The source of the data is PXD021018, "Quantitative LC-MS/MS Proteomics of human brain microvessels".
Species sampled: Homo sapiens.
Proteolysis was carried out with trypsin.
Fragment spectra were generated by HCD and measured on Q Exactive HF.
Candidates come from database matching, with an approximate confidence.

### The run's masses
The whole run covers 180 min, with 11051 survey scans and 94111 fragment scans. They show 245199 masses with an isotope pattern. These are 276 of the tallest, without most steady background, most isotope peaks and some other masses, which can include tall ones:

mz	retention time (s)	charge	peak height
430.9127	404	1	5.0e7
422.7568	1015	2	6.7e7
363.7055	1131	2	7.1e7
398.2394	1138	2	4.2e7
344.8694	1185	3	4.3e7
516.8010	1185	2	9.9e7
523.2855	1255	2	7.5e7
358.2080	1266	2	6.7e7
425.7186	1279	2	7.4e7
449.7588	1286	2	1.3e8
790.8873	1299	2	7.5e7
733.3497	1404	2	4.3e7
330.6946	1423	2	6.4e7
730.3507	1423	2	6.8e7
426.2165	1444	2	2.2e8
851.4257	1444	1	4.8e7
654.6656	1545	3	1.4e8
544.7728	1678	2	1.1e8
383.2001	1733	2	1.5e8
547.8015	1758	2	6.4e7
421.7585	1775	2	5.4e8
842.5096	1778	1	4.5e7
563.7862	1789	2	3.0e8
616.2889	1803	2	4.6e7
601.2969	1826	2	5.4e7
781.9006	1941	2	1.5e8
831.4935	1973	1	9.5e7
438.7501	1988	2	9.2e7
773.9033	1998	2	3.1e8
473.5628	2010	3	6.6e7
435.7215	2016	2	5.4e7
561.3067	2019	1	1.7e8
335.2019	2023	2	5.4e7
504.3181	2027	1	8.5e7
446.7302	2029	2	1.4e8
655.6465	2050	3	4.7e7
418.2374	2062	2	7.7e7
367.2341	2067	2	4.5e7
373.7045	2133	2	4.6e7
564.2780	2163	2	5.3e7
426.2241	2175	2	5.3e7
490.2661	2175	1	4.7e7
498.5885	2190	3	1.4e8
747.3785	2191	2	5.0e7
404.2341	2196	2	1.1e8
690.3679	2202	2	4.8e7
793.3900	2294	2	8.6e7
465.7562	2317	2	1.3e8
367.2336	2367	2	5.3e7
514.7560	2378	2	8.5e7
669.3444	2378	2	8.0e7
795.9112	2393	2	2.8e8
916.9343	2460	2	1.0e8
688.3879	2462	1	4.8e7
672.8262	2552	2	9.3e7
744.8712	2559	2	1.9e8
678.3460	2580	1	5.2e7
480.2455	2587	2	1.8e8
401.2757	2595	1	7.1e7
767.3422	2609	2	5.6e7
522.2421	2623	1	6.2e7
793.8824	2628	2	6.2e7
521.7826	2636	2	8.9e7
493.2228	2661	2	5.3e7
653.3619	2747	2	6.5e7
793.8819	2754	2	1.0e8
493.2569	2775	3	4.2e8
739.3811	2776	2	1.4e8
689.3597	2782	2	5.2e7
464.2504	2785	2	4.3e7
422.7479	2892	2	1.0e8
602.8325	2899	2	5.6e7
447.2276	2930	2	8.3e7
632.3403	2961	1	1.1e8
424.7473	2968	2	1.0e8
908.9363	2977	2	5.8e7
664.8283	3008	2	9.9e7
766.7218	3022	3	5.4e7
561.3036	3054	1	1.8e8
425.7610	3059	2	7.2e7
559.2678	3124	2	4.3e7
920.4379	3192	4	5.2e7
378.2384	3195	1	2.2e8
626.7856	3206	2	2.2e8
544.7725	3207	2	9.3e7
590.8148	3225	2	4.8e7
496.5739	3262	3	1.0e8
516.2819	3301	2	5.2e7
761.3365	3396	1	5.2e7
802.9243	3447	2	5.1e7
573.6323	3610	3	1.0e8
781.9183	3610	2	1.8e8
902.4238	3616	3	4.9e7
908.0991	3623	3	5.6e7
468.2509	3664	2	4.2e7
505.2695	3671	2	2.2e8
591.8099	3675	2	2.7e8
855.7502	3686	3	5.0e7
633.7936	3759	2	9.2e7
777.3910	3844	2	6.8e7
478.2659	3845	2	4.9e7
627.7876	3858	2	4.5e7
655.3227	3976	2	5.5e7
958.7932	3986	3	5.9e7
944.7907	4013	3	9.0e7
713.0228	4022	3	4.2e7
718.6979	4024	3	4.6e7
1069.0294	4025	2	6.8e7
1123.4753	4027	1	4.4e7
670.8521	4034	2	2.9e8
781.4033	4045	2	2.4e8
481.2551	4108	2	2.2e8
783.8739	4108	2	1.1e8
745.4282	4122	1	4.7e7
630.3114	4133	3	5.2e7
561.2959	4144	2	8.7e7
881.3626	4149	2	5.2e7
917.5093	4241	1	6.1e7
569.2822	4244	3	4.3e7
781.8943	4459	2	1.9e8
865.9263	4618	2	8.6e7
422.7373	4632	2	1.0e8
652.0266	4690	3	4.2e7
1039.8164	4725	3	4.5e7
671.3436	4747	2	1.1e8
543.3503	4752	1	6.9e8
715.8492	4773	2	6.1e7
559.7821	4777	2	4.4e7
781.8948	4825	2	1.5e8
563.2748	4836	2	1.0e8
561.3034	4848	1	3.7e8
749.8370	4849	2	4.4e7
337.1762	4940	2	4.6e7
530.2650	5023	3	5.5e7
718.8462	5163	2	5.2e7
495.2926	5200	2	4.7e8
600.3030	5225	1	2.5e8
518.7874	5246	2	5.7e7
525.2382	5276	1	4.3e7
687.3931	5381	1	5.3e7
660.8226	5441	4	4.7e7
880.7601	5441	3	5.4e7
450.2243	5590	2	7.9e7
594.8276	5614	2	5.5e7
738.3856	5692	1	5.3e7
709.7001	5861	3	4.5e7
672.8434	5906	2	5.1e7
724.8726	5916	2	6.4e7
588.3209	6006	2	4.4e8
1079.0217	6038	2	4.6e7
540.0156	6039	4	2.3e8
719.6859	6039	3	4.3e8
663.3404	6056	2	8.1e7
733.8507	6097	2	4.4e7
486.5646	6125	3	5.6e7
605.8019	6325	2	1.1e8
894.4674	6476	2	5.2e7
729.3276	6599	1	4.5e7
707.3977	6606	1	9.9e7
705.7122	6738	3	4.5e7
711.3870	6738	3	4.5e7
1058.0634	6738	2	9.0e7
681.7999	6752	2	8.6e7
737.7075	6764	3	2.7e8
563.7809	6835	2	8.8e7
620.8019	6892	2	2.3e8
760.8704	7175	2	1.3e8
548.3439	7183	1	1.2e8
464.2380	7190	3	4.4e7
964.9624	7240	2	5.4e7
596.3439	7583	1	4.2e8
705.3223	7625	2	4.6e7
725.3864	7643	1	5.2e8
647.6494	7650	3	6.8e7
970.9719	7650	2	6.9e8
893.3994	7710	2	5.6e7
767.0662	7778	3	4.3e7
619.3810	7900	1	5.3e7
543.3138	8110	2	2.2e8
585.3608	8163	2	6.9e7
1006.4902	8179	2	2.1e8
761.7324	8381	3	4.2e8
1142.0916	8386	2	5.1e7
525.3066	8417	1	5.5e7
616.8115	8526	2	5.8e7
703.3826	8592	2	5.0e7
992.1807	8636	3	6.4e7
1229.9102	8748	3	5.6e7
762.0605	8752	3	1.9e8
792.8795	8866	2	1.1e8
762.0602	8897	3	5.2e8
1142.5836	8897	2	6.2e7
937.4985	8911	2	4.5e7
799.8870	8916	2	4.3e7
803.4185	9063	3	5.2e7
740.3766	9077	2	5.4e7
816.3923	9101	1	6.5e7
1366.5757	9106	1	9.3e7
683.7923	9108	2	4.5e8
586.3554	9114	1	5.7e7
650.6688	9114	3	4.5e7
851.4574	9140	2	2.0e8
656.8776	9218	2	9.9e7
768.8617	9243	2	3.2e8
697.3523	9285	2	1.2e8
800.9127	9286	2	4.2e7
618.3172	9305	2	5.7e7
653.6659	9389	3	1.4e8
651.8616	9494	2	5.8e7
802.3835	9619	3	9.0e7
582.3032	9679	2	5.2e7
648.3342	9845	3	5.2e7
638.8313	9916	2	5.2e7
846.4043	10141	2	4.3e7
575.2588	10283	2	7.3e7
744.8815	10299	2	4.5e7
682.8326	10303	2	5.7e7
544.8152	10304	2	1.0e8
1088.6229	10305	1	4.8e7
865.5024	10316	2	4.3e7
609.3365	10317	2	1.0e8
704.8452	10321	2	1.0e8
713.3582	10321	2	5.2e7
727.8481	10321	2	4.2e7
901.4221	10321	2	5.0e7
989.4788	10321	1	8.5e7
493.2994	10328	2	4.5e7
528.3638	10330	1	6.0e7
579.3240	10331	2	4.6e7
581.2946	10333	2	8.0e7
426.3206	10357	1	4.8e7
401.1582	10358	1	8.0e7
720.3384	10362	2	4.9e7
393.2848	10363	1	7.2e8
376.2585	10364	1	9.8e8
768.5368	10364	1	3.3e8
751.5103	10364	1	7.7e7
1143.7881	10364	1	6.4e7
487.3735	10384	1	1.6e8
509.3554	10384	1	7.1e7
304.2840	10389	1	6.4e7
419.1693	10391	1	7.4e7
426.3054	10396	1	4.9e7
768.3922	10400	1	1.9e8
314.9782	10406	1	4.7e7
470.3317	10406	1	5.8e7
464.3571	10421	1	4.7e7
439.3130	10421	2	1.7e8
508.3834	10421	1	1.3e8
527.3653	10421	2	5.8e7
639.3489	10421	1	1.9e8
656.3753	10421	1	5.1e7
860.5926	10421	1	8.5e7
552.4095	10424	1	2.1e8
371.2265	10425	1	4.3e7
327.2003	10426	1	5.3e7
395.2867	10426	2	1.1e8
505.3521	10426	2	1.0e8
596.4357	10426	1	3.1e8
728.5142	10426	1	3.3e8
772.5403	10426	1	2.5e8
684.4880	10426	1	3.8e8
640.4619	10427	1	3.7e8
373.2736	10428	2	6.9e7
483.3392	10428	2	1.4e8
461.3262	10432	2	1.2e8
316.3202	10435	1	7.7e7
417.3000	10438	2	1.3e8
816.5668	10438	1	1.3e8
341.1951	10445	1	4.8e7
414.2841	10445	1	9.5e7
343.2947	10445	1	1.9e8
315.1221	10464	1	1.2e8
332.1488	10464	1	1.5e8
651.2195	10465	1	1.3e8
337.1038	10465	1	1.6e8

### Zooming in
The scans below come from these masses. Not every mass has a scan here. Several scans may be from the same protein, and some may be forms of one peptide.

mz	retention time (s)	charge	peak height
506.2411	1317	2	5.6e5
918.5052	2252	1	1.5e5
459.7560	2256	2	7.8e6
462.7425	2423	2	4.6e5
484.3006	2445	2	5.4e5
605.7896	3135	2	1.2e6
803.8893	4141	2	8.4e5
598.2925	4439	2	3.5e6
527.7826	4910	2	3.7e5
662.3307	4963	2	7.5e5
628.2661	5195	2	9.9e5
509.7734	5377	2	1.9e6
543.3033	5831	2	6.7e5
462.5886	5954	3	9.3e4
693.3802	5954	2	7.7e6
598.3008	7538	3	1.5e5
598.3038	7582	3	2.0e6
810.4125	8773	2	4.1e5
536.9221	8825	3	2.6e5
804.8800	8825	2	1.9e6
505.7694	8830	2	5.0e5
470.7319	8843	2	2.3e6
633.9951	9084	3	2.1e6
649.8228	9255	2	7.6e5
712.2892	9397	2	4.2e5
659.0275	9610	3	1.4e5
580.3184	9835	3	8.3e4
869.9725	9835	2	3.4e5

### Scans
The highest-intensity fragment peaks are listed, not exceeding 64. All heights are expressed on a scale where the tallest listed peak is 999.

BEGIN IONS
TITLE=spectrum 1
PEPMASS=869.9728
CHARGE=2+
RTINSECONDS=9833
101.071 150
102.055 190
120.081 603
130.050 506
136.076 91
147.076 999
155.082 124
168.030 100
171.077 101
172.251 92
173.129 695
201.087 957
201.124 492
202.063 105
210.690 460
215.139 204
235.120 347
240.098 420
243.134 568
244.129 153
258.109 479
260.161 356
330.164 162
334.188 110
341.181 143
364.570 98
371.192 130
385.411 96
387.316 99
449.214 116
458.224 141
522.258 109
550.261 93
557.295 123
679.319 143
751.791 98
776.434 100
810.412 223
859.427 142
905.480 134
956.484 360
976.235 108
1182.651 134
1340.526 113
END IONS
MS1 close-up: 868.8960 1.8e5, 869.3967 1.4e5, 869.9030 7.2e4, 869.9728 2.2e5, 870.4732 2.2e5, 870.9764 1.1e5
Top candidate: SLEQVLLPHVDTFLQ
Conf.: firm, 99%
Could also be: -
Source protein: Multimerin-2 (MMRN2, Q9H8L6)
Fragment matches: 101.071 imm. Q, 102.055 imm. E, 120.081 imm. F, 130.050 y1-NH3, 147.076 y1, 173.129 a2, 201.124 b2, 235.120 internal PH, 240.098 internal EQ-H2O, 243.134 y2-NH3, 258.109 internal EQ, 260.161 y2, 330.164 b3, 334.188 internal PHV, 371.192 internal LEQ, 449.214 internal PHVD, 458.224 b4, 550.261 internal PHVDT, 557.295 b5, 859.427 y7, 956.484 y8, 1182.651 y10

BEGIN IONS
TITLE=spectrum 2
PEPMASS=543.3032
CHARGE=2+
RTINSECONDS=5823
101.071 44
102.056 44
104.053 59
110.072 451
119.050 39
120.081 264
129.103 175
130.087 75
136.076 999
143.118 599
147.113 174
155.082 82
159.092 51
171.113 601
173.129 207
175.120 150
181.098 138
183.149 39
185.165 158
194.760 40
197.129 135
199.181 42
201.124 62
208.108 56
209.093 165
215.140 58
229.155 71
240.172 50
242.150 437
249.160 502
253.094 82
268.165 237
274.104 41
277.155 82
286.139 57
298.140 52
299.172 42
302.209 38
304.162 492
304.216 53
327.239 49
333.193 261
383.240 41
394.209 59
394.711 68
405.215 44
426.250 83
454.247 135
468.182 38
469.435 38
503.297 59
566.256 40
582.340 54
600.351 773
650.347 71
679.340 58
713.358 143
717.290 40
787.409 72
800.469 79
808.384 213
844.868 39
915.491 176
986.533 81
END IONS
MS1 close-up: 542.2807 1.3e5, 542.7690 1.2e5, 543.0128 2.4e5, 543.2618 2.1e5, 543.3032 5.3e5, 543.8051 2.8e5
Top candidate: VADSLPGLWK
Conf.: firm, 99%
Could also be: -
Source protein: Multimerin-2 (MMRN2, Q9H8L6)
Fragment matches: 129.103 y1-H2O, 130.087 y1-NH3, 143.118 a2, 147.113 y1, 159.092 imm. W, 171.113 b2, 268.165 internal LPG, 274.104 internal ADS, 286.139 b3, 333.193 y2, 454.247 internal PGLW, 503.297 y4, 600.351 y5, 800.469 y7, 915.491 y8, 986.533 y9

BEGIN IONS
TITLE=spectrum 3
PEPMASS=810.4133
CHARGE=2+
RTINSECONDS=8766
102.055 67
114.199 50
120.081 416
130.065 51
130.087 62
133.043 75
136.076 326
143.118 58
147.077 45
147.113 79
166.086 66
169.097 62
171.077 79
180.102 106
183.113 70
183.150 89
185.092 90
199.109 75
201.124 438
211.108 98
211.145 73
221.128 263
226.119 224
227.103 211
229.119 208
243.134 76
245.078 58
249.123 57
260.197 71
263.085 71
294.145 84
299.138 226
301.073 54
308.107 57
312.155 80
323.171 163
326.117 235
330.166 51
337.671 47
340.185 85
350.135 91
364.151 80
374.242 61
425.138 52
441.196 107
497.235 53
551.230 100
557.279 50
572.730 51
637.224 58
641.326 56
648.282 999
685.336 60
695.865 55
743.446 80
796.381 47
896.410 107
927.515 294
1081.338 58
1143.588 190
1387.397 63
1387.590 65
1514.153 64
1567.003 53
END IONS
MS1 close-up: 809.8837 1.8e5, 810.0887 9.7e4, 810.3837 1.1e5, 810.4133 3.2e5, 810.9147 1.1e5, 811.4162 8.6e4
Top candidate: EVTFDTPDLDINLK
Conf.: firm, 99%
Could also be: -
Source protein: Integrin alpha-6 (ITGA6, P23229)
Fragment matches: 102.055 a1, 120.081 imm. F, 130.087 y1-NH3, 147.113 y1, 201.124 a2, 211.108 b2-H2O, 229.119 b2, 260.197 y2, 312.155 b3-H2O, 330.166 b3, 364.151 internal TFD, 374.242 y3, 441.196 internal PDLD, 927.515 y8, 1143.588 y10

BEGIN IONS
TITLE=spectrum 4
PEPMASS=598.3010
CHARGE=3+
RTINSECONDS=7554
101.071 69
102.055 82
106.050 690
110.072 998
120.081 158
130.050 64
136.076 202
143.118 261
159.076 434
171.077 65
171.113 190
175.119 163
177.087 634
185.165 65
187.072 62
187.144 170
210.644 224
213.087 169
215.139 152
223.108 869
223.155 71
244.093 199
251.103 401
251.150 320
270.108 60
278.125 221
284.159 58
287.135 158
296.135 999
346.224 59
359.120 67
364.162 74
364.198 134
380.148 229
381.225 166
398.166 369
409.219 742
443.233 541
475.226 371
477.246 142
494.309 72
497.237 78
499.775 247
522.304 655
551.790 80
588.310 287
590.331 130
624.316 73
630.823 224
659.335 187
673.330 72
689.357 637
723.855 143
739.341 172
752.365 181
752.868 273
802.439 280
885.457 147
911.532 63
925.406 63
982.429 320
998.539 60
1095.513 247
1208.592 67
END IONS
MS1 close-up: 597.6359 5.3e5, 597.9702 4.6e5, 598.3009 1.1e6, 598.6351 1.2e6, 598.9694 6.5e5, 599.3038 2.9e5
Top candidate: SAHLLPEHIFDGEGLAS
Conf.: firm, 99%
Could also be: -
Source protein: Integrin alpha-6 (ITGA6, P23229)
Fragment matches: 102.055 imm. E, 106.050 y1, 110.072 imm. H, 120.081 imm. F, 143.118 internal GL-CO, 159.076 b2, 171.113 internal GL, 177.087 y2, 187.072 internal GE, 223.155 internal HL-CO, 244.093 internal GEG, 251.150 internal HL, 278.125 b3-H2O, 296.135 b3, 359.120 internal DGEG, 364.162 internal PEH, 381.225 a4, 409.219 b4, 443.233 b8++, 477.246 internal LPEH, 494.309 a5, 499.775 b9++, 522.304 b5, 624.316 internal PEHIF, 630.823 b11++, 659.335 b12++, 723.855 b13++, 739.341 internal PEHIFD, 752.365 b14++, 752.868 b14++ M+1, 885.457 b8, 998.539 b9

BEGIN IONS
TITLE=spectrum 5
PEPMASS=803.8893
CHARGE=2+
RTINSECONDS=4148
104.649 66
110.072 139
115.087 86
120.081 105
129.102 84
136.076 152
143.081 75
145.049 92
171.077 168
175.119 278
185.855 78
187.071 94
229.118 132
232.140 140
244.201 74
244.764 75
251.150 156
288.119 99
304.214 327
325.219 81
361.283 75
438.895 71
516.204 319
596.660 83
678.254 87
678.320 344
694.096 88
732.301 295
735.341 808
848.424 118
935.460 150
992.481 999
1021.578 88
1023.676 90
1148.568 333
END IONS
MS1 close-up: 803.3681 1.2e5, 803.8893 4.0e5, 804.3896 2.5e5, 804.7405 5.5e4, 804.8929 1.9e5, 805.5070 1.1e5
Top candidate: LDTEGVGSLGPGYEGR
Conf.: firm, 99%
Could also be: -
Source protein: Immunoglobulin superfamily member 8 (IGSF8, Q969P0)
Fragment matches: 136.076 imm. Y, 175.119 y1, 187.071 internal EG, 229.118 b2, 232.140 y2, 288.119 internal TEG, 678.320 y6, 735.341 y7, 848.424 y8, 935.460 y9, 992.481 y10, 1148.568 y12

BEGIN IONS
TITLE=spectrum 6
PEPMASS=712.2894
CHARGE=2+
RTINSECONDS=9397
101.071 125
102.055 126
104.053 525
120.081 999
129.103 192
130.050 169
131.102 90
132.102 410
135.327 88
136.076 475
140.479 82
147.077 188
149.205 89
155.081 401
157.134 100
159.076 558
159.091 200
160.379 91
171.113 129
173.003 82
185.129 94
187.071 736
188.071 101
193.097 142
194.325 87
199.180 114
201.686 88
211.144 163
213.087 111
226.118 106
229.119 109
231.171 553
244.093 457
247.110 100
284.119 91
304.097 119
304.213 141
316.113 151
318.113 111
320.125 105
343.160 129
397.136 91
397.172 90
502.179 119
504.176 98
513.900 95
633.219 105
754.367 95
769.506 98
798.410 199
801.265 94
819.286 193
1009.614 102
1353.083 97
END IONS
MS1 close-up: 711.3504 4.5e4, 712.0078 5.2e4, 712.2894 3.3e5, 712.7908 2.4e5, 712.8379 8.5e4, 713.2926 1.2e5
Top candidate: DAEDAMDAMDGAVL
Conf.: firm, 99%
Could also be: -
Source protein: Serine/arginine-rich splicing factor 2 (SRSF2, Q01130)
Fragment matches: 102.055 imm. E, 104.053 imm. M, 132.102 y1, 159.076 a2, 187.071 b2, 231.171 y2, 244.093 internal DGA, 304.097 internal MDG, 316.113 b3, 318.113 internal DAM, 343.160 internal DGAV, 502.179 b5, 633.219 b6, 819.286 b8

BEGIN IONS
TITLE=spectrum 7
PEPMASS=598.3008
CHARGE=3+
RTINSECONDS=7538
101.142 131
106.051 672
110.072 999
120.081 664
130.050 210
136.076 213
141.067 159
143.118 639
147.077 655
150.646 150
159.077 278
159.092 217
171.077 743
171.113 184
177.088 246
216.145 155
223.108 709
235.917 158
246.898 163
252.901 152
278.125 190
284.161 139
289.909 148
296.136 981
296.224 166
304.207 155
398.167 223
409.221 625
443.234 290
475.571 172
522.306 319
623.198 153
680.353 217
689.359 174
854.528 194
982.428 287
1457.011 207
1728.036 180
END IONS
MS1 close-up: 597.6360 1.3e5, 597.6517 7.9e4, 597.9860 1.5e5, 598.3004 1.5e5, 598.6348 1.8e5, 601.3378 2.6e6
The same precursor as scan 4 and at about the same time. The peaks in common include that scan's b2, b3, b4, b5, b8++, y1 and y2.
Top candidate: SAHLLPEHIFDGEGLAS
Conf.: good, 90%
Could also be: -
Source protein: Integrin alpha-6 (ITGA6, P23229)
Fragment matches: 106.051 y1, 110.072 imm. H, 120.081 imm. F, 141.067 b2-H2O, 143.118 internal GL-CO, 159.077 b2, 171.113 internal GL, 177.088 y2, 278.125 b3-H2O, 296.136 b3, 409.221 b4, 443.234 b8++, 522.306 b5

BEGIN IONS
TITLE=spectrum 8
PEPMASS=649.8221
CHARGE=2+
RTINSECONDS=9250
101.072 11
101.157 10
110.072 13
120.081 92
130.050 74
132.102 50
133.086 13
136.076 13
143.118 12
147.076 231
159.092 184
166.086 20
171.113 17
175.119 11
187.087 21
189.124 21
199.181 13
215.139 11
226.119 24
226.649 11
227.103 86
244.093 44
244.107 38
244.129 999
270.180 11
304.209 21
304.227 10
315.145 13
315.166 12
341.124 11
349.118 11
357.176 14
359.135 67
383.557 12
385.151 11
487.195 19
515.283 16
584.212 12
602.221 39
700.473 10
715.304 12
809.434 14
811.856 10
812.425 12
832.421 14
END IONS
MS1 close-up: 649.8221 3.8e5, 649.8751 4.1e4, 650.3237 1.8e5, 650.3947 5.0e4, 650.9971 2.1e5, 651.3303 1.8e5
Top candidate: DGWQDIVIGAPQ
Conf.: firm, 99%
Could also be: -
Source protein: Integrin alpha-6 (ITGA6, P23229)
Fragment matches: 101.072 imm. Q, 130.050 y1-NH3, 143.118 internal IG-CO, 147.076 y1, 159.092 imm. W, 171.113 internal IG, 226.119 y2-H2O, 227.103 y2-NH3, 244.093 internal QD, 244.107 internal GW, 244.129 y2, 270.180 internal VIG, 315.145 internal WQ, 315.166 y3, 341.124 b3-H2O, 357.176 internal QDI, 359.135 b3, 487.195 b4, 584.212 b5-H2O, 602.221 b5, 715.304 b6

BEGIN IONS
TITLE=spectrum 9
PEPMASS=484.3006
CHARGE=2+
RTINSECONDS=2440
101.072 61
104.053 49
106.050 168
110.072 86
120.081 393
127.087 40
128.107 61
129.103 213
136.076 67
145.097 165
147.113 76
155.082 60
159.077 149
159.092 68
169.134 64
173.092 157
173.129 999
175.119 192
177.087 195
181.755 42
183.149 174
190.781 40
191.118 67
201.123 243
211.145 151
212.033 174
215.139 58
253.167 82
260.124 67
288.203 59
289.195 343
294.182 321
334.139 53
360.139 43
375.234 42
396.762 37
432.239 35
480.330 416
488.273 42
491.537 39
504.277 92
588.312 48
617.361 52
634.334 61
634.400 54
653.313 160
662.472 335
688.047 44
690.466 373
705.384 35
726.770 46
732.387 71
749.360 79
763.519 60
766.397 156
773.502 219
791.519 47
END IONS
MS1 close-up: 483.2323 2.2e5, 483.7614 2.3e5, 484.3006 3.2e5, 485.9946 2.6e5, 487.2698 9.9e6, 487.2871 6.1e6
Top candidate: LRPIPITAS
Conf.: firm, 99%
Could also be: -
Source protein: Integrin alpha-6 (ITGA6, P23229)
Fragment matches: 106.050 y1, 159.077 y2-H2O, 177.087 y2, 253.167 b2-NH3, 260.124 y3-H2O, 289.195 b5++, 480.330 b4, 488.273 y5, 662.472 a6, 690.466 b6, 763.519 a7, 773.502 b7-H2O, 791.519 b7

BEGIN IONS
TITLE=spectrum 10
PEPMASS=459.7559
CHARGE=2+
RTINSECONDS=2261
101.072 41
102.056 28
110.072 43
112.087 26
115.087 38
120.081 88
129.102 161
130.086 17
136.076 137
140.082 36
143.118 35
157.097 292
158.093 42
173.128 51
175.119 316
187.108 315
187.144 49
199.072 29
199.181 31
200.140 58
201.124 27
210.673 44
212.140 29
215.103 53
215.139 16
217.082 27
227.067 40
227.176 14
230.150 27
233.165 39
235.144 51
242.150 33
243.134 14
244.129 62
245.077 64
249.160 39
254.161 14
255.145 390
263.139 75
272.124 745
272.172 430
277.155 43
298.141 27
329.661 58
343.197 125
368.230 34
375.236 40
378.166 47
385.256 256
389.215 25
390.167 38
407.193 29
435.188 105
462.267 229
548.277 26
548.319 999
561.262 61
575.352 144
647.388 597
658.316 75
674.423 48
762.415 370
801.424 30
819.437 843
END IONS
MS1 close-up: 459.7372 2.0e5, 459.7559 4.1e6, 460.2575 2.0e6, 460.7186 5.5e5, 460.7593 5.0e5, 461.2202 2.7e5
Top candidate: VGDVYIPR
Conf.: firm, 99%
Could also be: -
Source protein: Serine/arginine-rich splicing factor 2 (SRSF2, Q01130) (or a close relative)
Fragment matches: 112.087 imm. R-NH3, 129.102 a2, 136.076 imm. Y, 157.097 b2, 158.093 y1-NH3, 175.119 y1, 187.108 internal DV-CO, 215.103 internal DV, 235.144 internal VY-CO, 244.129 a3, 249.160 internal YI-CO, 254.161 y2-H2O, 255.145 y2-NH3, 263.139 internal VY, 272.124 b3, 272.172 y2, 277.155 internal YI, 368.230 y3-NH3, 378.166 internal DVY, 385.256 y3, 435.188 internal GDVY, 548.319 y4, 647.388 y5, 762.415 y6, 801.424 y7-H2O, 819.437 y7

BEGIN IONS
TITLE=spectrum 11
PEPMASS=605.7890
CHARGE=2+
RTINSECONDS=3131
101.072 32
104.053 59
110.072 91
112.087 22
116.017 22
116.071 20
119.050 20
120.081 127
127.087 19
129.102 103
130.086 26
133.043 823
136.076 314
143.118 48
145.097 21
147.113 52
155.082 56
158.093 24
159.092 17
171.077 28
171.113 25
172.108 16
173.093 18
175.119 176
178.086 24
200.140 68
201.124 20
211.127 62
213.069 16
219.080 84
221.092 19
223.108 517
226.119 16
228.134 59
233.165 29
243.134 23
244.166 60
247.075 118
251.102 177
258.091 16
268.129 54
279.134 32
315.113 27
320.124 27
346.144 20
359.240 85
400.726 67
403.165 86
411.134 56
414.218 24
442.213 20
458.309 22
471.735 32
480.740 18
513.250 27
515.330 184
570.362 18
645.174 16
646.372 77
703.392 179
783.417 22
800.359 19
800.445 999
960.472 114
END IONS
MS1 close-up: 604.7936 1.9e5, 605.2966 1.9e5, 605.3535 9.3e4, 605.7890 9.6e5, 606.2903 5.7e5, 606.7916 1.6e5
Top candidate: SYC[Carbamidomethyl]PGMGVALR
Conf.: firm, 99%
Could also be: -
Source protein: Sodium/potassium-transporting ATPase subunit alpha-2 (ATP1A2, P50993) (or a close relative)
Fragment matches: 104.053 imm. M, 112.087 imm. R-NH3, 127.087 internal PG-CO, 133.043 imm. C(cam), 136.076 imm. Y, 143.118 internal VA-CO, 155.082 internal PG, 158.093 y1-NH3, 171.113 internal VA, 175.119 y1, 223.108 a2, 228.134 internal GVA, 251.102 b2, 258.091 internal C[Carbamidomethyl]P, 315.113 internal C[Carbamidomethyl]PG, 359.240 y3, 400.726 y8++, 411.134 b3, 442.213 internal PGMGV, 458.309 y4, 480.740 y9++, 513.250 internal PGMGVA, 515.330 y5, 646.372 y6, 703.392 y7, 783.417 y8-NH3, 800.445 y8, 960.472 y9

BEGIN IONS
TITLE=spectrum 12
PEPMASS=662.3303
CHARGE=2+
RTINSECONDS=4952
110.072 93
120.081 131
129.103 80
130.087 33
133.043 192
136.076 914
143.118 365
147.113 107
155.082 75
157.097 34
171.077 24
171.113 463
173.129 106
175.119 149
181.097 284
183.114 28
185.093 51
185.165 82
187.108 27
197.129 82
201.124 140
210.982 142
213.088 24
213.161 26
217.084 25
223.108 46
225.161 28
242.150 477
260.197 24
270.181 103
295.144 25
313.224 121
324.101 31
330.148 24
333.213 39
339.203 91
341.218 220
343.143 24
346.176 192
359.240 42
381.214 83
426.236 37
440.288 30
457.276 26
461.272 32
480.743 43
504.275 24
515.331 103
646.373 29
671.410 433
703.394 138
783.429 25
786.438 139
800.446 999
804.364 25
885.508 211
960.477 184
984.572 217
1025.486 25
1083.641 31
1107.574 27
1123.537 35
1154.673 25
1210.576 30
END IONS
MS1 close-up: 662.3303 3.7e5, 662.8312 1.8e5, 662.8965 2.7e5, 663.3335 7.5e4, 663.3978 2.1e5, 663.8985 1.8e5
Relative to scan 11, the neutral mass is about 113.08 Da heavier. Recurring here: scan 11's y1, y3, y5, y6, y7, y8, y9 and y9++.
Top candidate: LSYC[Carbamidomethyl]PGMGVALR
Conf.: firm, 99%
Could also be: -
Source protein: Sodium/potassium-transporting ATPase subunit alpha-2 (ATP1A2, P50993) (or a close relative)
Fragment matches: 133.043 imm. C(cam), 136.076 imm. Y, 173.129 a2, 175.119 y1, 183.114 b2-H2O, 201.124 b2, 341.218 internal GVAL, 343.143 internal PGMG, 346.176 b3-H2O, 359.240 y3, 480.743 y9++, 515.331 y5, 646.373 y6, 703.394 y7, 800.446 y8, 960.477 y9, 1123.537 y10, 1210.576 y11

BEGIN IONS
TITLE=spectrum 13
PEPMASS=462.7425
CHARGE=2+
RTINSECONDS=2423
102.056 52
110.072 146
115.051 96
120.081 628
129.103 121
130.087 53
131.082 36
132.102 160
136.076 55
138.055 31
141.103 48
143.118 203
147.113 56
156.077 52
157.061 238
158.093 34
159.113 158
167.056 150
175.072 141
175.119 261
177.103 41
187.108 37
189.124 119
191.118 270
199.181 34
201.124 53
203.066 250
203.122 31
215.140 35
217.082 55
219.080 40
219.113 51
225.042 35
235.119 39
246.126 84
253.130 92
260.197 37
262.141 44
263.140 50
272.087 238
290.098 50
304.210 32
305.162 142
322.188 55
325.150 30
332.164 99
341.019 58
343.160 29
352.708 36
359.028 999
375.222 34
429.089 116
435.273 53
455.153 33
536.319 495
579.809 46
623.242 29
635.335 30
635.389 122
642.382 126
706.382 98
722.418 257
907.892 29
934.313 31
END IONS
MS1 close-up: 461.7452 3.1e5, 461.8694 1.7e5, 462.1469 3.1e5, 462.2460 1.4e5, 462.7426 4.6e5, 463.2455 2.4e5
Top candidate: SDSVTIFR
Conf.: firm, 99%
Could also be: -
Source protein: Integrin alpha-6 (ITGA6, P23229)
Fragment matches: 120.081 imm. F, 158.093 y1-NH3, 175.072 a2, 175.119 y1, 203.066 b2, 272.087 b3-H2O, 290.098 b3, 305.162 y2-NH3, 322.188 y2, 352.708 y6-H2O++, 435.273 y3, 536.319 y4, 635.389 y5, 722.418 y6

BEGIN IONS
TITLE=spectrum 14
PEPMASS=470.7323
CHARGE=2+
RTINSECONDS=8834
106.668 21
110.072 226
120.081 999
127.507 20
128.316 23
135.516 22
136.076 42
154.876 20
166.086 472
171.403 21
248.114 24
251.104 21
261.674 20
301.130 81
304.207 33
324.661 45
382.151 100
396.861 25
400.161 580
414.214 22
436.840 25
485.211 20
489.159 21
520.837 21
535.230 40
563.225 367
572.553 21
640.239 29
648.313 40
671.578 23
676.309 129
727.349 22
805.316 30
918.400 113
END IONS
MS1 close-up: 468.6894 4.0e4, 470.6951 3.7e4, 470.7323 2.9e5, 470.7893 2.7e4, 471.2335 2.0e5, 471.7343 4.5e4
Top candidate: DFHYIVF
Conf.: good, 90%
Could also be: -
Source protein: Integrin alpha-6 (ITGA6, P23229)
Fragment matches: 110.072 imm. H, 120.081 imm. F, 136.076 imm. Y, 166.086 y1, 301.130 internal HY, 382.151 b3-H2O, 400.161 b3, 414.214 internal HYI, 535.230 a4, 563.225 b4, 648.313 a5, 676.309 b5

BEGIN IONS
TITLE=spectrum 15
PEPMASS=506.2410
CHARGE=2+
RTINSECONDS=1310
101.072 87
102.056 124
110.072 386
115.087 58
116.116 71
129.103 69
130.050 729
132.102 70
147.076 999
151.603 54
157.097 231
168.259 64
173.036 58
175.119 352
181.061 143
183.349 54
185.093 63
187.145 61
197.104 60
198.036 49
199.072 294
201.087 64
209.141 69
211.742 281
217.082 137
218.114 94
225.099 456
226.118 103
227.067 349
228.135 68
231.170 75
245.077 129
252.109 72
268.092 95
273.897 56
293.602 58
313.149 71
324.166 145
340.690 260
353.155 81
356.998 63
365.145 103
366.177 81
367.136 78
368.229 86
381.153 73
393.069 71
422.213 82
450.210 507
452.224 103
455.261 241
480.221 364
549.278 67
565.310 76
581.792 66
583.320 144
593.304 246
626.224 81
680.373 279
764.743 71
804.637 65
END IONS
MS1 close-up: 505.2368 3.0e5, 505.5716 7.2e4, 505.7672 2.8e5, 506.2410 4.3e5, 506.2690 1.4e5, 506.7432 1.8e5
Top candidate: EDSPQSHVL
Conf.: firm, 99%
Could also be: -
Source protein: Sodium/potassium-transporting ATPase subunit alpha-2 (ATP1A2, P50993)
Fragment matches: 101.072 imm. Q, 102.056 a1, 110.072 imm. H, 132.102 y1, 217.082 a2, 227.067 b2-H2O, 228.135 y4++, 231.170 y2, 245.077 b2, 313.149 internal SPQ, 324.166 internal SHV, 340.690 y6++, 353.155 internal QSH, 368.229 y3, 450.210 internal PQSH, 452.224 internal QSHV, 455.261 y4, 549.278 internal PQSHV, 565.310 y5-H2O, 583.320 y5, 680.373 y6

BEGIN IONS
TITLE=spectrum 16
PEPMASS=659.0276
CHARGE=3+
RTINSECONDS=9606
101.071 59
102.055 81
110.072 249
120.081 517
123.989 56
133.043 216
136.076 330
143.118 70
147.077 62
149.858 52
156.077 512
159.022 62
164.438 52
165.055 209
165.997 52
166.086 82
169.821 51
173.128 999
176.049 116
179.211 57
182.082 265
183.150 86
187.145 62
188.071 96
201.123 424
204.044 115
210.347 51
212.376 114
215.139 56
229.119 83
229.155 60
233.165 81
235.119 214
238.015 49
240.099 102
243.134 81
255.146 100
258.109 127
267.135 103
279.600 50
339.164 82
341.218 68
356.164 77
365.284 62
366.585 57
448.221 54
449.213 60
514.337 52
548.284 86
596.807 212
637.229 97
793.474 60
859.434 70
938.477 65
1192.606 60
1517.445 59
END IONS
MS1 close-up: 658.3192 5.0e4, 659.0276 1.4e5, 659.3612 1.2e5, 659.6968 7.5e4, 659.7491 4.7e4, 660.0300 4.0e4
Top candidate: SLEQVLLPHVDTFLQVH
Conf.: fair, 75%
Could also be: -
Source protein: Multimerin-2 (MMRN2, Q9H8L6), if the peptide is right
Fragment matches: 101.071 imm. Q, 102.055 imm. E, 110.072 imm. H, 120.081 imm. F, 156.077 y1, 173.128 a2, 201.123 b2, 215.139 internal LE-CO, 235.119 internal PH, 240.099 internal EQ-H2O, 243.134 internal LE, 255.146 y2, 258.109 internal EQ, 341.218 internal QVL, 449.213 internal PHVD, 548.284 y9++, 596.807 y10++, 859.434 y7, 1192.606 y10

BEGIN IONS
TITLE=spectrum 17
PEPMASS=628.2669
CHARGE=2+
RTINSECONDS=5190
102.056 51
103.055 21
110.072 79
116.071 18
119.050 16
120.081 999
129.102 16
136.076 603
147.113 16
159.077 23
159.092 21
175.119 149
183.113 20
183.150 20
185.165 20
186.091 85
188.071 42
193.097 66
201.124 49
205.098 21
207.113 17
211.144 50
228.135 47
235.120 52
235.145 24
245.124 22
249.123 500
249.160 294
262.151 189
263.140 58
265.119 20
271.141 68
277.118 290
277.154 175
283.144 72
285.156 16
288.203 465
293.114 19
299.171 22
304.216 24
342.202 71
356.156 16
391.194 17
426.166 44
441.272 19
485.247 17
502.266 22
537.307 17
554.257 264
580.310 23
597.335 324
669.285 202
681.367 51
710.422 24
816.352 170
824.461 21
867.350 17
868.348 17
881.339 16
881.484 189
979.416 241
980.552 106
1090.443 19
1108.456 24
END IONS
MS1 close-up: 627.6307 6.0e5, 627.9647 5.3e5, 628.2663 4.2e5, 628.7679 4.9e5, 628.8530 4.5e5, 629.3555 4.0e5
Top candidate: FEYFDYESR
Conf.: firm, 99%
Could also be: -
Source protein: Vacuolar protein sorting-associated protein 35 (VPS35, Q96QK1)
Fragment matches: 102.056 imm. E, 120.081 imm. F, 136.076 imm. Y, 175.119 y1, 245.124 y2-NH3, 249.123 a2, 262.151 y2, 265.119 internal EY-CO, 277.118 b2, 293.114 internal EY, 391.194 y3, 426.166 internal YFD, 554.257 y4, 669.285 y5, 816.352 y6, 979.416 y7, 1090.443 y8-H2O, 1108.456 y8

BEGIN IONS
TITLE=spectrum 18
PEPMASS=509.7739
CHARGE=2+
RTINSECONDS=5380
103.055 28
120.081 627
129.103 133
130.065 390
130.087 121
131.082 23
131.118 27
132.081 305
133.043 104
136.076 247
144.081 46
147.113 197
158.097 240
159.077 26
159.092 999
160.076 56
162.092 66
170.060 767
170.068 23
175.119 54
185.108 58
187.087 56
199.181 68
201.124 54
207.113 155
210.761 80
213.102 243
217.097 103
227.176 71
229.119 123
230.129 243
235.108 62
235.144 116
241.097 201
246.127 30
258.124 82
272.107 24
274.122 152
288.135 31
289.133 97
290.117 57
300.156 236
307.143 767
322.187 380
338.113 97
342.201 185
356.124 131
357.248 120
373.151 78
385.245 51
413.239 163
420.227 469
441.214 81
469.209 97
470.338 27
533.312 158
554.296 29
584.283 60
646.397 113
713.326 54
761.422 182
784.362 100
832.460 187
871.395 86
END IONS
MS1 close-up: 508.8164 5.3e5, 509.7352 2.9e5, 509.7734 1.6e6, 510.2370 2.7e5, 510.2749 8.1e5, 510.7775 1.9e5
Top candidate: WADLIIC[Carbamidomethyl]K
Conf.: firm, 99%
Could also be: -
Source protein: Sodium/potassium-transporting ATPase subunit alpha-2 (ATP1A2, P50993) (or a close relative)
Fragment matches: 129.103 y1-H2O, 130.087 y1-NH3, 133.043 imm. C(cam), 147.113 y1, 159.092 imm. W, 230.129 a2, 258.124 b2, 289.133 y2-H2O, 290.117 y2-NH3, 300.156 internal ADL, 307.143 y2, 342.201 internal DLI, 373.151 b3, 413.239 internal ADLI, 420.227 y3, 533.312 y4, 646.397 y5, 761.422 y6, 832.460 y7

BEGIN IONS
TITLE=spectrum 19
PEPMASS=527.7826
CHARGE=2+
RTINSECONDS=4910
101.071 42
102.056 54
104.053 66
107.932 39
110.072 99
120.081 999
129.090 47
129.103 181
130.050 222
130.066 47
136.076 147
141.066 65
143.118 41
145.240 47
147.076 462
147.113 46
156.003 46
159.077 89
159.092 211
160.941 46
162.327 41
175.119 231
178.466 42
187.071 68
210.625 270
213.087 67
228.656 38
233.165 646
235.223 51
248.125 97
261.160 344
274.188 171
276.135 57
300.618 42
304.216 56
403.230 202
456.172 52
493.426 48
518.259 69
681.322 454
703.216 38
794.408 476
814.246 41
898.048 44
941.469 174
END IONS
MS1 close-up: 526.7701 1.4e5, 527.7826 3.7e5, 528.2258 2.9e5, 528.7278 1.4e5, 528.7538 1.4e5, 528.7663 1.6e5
Top candidate: IFIYDEVR
Conf.: firm, 99%
Could also be: -
Source protein: Sodium/potassium-transporting ATPase subunit alpha-2 (ATP1A2, P50993)
Fragment matches: 102.056 imm. E, 120.081 imm. F, 136.076 imm. Y, 175.119 y1, 233.165 a2, 261.160 b2, 274.188 y2, 403.230 y3, 518.259 y4, 681.322 y5, 794.408 y6, 941.469 y7

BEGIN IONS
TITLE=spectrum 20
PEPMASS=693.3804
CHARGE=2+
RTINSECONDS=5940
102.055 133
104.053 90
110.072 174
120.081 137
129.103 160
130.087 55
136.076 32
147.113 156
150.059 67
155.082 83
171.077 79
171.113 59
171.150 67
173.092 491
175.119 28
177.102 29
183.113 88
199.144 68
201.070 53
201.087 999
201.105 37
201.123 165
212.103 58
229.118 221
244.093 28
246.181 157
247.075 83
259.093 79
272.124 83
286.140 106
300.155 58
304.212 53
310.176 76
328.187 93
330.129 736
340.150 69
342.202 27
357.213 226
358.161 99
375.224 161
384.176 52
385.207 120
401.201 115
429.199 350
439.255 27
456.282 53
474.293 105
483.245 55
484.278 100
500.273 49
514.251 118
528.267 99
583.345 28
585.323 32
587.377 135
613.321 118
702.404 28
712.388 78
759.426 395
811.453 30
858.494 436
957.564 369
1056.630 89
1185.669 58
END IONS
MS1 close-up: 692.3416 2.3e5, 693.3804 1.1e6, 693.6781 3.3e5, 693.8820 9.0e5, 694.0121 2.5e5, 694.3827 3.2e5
Top candidate: AEEVVVGDLVEVK
Conf.: firm, 99%
Could also be: -
Source protein: Sodium/potassium-transporting ATPase subunit alpha-2 (ATP1A2, P50993) (or a close relative)
Fragment matches: 102.055 imm. E, 129.103 y1-H2O, 130.087 y1-NH3, 147.113 y1, 171.150 internal VV-CO, 173.092 a2, 199.144 internal VV, 201.087 b2, 201.123 internal EV-CO, 229.118 internal EV, 246.181 y2, 259.093 internal EE, 272.124 internal VGD, 286.140 internal GDL, 310.176 internal EVV-H2O, 328.187 internal EVV, 330.129 b3, 340.150 internal EEV-H2O, 342.202 internal LVE, 357.213 y3-H2O, 358.161 internal EEV, 375.224 y3, 385.207 internal VGDL, 401.201 a4, 429.199 b4, 456.282 y4-H2O, 474.293 y4, 500.273 a5, 528.267 b5, 587.377 y5, 702.404 y6, 759.426 y7, 858.494 y8, 957.564 y9, 1056.630 y10, 1185.669 y11

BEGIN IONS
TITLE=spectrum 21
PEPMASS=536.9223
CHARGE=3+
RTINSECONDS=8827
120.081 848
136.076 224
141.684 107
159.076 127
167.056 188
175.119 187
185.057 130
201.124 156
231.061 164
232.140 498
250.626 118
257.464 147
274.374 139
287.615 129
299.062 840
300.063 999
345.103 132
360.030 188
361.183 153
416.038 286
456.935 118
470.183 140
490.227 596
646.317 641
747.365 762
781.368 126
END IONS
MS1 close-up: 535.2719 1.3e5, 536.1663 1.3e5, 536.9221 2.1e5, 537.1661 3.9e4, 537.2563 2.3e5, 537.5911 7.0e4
Top candidate: DDNFASIVTGVEEGR
Conf.: firm, 99%
Could also be: -
Source protein: Sodium/potassium-transporting ATPase subunit alpha-2 (ATP1A2, P50993) (or a close relative)
Fragment matches: 120.081 imm. F, 159.076 internal AS, 175.119 y1, 201.124 internal SI, 231.061 b2, 232.140 y2, 345.103 b3, 361.183 y3, 490.227 y4, 646.317 y6, 747.365 y7

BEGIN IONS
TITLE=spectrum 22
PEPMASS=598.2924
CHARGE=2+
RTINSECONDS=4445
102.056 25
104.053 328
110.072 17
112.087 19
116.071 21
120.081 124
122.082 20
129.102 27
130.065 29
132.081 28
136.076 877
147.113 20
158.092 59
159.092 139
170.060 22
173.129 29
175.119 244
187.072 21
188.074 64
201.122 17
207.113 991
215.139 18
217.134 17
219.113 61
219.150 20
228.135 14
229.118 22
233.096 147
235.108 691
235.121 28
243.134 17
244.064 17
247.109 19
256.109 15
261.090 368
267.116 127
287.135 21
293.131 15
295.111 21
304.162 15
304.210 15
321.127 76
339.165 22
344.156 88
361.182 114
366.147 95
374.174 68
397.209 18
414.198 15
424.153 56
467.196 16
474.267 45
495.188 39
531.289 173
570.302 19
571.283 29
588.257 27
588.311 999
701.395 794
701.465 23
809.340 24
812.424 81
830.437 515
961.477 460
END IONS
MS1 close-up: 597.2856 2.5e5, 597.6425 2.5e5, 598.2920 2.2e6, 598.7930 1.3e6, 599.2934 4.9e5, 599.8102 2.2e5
Top candidate: AYMELGGLGER
Conf.: firm, 99%
Could also be: -
Source protein: Sodium/potassium-transporting ATPase subunit alpha-2 (ATP1A2, P50993) (or a close relative)
Fragment matches: 102.056 imm. E, 104.053 imm. M, 112.087 imm. R-NH3, 136.076 imm. Y, 158.092 y1-NH3, 175.119 y1, 187.072 internal GE, 207.113 a2, 215.139 internal EL-CO, 228.135 internal LGG, 233.096 internal ME-CO, 235.108 b2, 243.134 internal EL, 261.090 internal ME, 267.116 internal YM-CO, 287.135 y2-NH3, 295.111 internal YM, 304.162 y2, 344.156 y3-NH3, 361.182 y3, 366.147 b3, 374.174 internal MEL, 424.153 internal YME, 467.196 a4, 474.267 y4, 495.188 b4, 531.289 y5, 570.302 y6-H2O, 571.283 y6-NH3, 588.311 y6, 701.395 y7, 812.424 y8-H2O, 830.437 y8, 961.477 y9

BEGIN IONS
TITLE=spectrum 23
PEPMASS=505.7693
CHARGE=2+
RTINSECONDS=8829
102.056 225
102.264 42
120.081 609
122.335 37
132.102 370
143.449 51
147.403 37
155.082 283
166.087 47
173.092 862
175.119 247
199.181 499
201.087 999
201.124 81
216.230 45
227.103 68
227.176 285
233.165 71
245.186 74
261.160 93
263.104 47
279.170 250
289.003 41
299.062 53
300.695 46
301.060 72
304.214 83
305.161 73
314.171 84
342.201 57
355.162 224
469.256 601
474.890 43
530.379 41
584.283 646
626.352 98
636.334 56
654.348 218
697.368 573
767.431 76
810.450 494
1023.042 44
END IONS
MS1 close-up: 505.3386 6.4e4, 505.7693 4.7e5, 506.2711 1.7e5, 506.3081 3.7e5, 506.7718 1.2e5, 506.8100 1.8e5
Top candidate: AELIDFFR
Conf.: firm, 99%
Could also be: -
Source protein: Delta-1-pyrroline-5-carboxylate dehydrogenase, mitochondrial (ALDH4A1, P30038)
Fragment matches: 102.056 imm. E, 120.081 imm. F, 173.092 a2, 175.119 y1, 199.181 internal LI-CO, 201.087 b2, 227.176 internal LI, 263.104 internal DF, 305.161 y2-NH3, 314.171 b3, 342.201 internal LID, 469.256 y3, 584.283 y4, 697.368 y5, 810.450 y6

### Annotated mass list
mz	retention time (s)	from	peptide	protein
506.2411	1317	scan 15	EDSPQSHVL	ATP1A2
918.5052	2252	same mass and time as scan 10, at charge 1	VGDVYIPR	SRSF2 (or a close relative)
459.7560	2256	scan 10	VGDVYIPR	SRSF2 (or a close relative)
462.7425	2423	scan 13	SDSVTIFR	ITGA6
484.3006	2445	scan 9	LRPIPITAS	ITGA6
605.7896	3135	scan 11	SYC[Carbamidomethyl]PGMGVALR	ATP1A2 (or a close relative)
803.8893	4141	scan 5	LDTEGVGSLGPGYEGR	IGSF8
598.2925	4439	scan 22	AYMELGGLGER	ATP1A2 (or a close relative)
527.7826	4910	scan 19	IFIYDEVR	ATP1A2
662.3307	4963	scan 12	LSYC[Carbamidomethyl]PGMGVALR	ATP1A2 (or a close relative)
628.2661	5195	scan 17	FEYFDYESR	VPS35
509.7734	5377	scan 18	WADLIIC[Carbamidomethyl]K	ATP1A2 (or a close relative)
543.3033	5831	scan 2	VADSLPGLWK	MMRN2
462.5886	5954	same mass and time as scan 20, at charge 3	AEEVVVGDLVEVK	ATP1A2 (or a close relative)
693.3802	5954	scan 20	AEEVVVGDLVEVK	ATP1A2 (or a close relative)
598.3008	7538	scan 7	SAHLLPEHIFDGEGLAS	ITGA6
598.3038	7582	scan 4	SAHLLPEHIFDGEGLAS	ITGA6
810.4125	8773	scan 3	EVTFDTPDLDINLK	ITGA6
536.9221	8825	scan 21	DDNFASIVTGVEEGR	ATP1A2 (or a close relative)
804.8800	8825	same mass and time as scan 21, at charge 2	DDNFASIVTGVEEGR	ATP1A2 (or a close relative)
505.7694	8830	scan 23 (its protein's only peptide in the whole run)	AELIDFFR	ALDH4A1 (rests on one peptide)
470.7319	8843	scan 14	DFHYIVF	ITGA6
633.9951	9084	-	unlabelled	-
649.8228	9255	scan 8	DGWQDIVIGAPQ	ITGA6
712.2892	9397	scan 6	DAEDAMDAMDGAVL	SRSF2
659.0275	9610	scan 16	SLEQVLLPHVDTFLQVH (uncertain)	MMRN2, if the peptide is right
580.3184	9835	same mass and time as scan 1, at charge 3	SLEQVLLPHVDTFLQ	MMRN2
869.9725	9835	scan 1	SLEQVLLPHVDTFLQ	MMRN2

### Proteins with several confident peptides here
- Scans 1 and 2: 2 peptides of Multimerin-2 (MMRN2, Q9H8L6). These scans cover residues 191-200 and 224-238 of its 949 residues. Scan 16 may belong here too.
- Scans 3, 4, 7, 8, 9, 13 and 14: 6 peptides of Integrin alpha-6 (ITGA6, P23229). These scans cover residues 199-205, 337-353, 367-378, 495-502, 616-624 and 798-811 of its 1130 residues.
- Scans 6 and 10: 2 peptides of Serine/arginine-rich splicing factor 2 (SRSF2, Q01130). These scans cover residues 40-47 and 67-80 of its 221 residues. 1 of the peptides could also come from a close relative.
- Scans 11, 12, 15, 18, 19, 20, 21 and 22: 8 peptides of Sodium/potassium-transporting ATPase subunit alpha-2 (ATP1A2, P50993). These scans cover residues 180-192, 494-502, 538-548, 749-763, 928-935, 965-976 and 995-1002 of its 1020 residues. 6 of the peptides could also come from a close relative.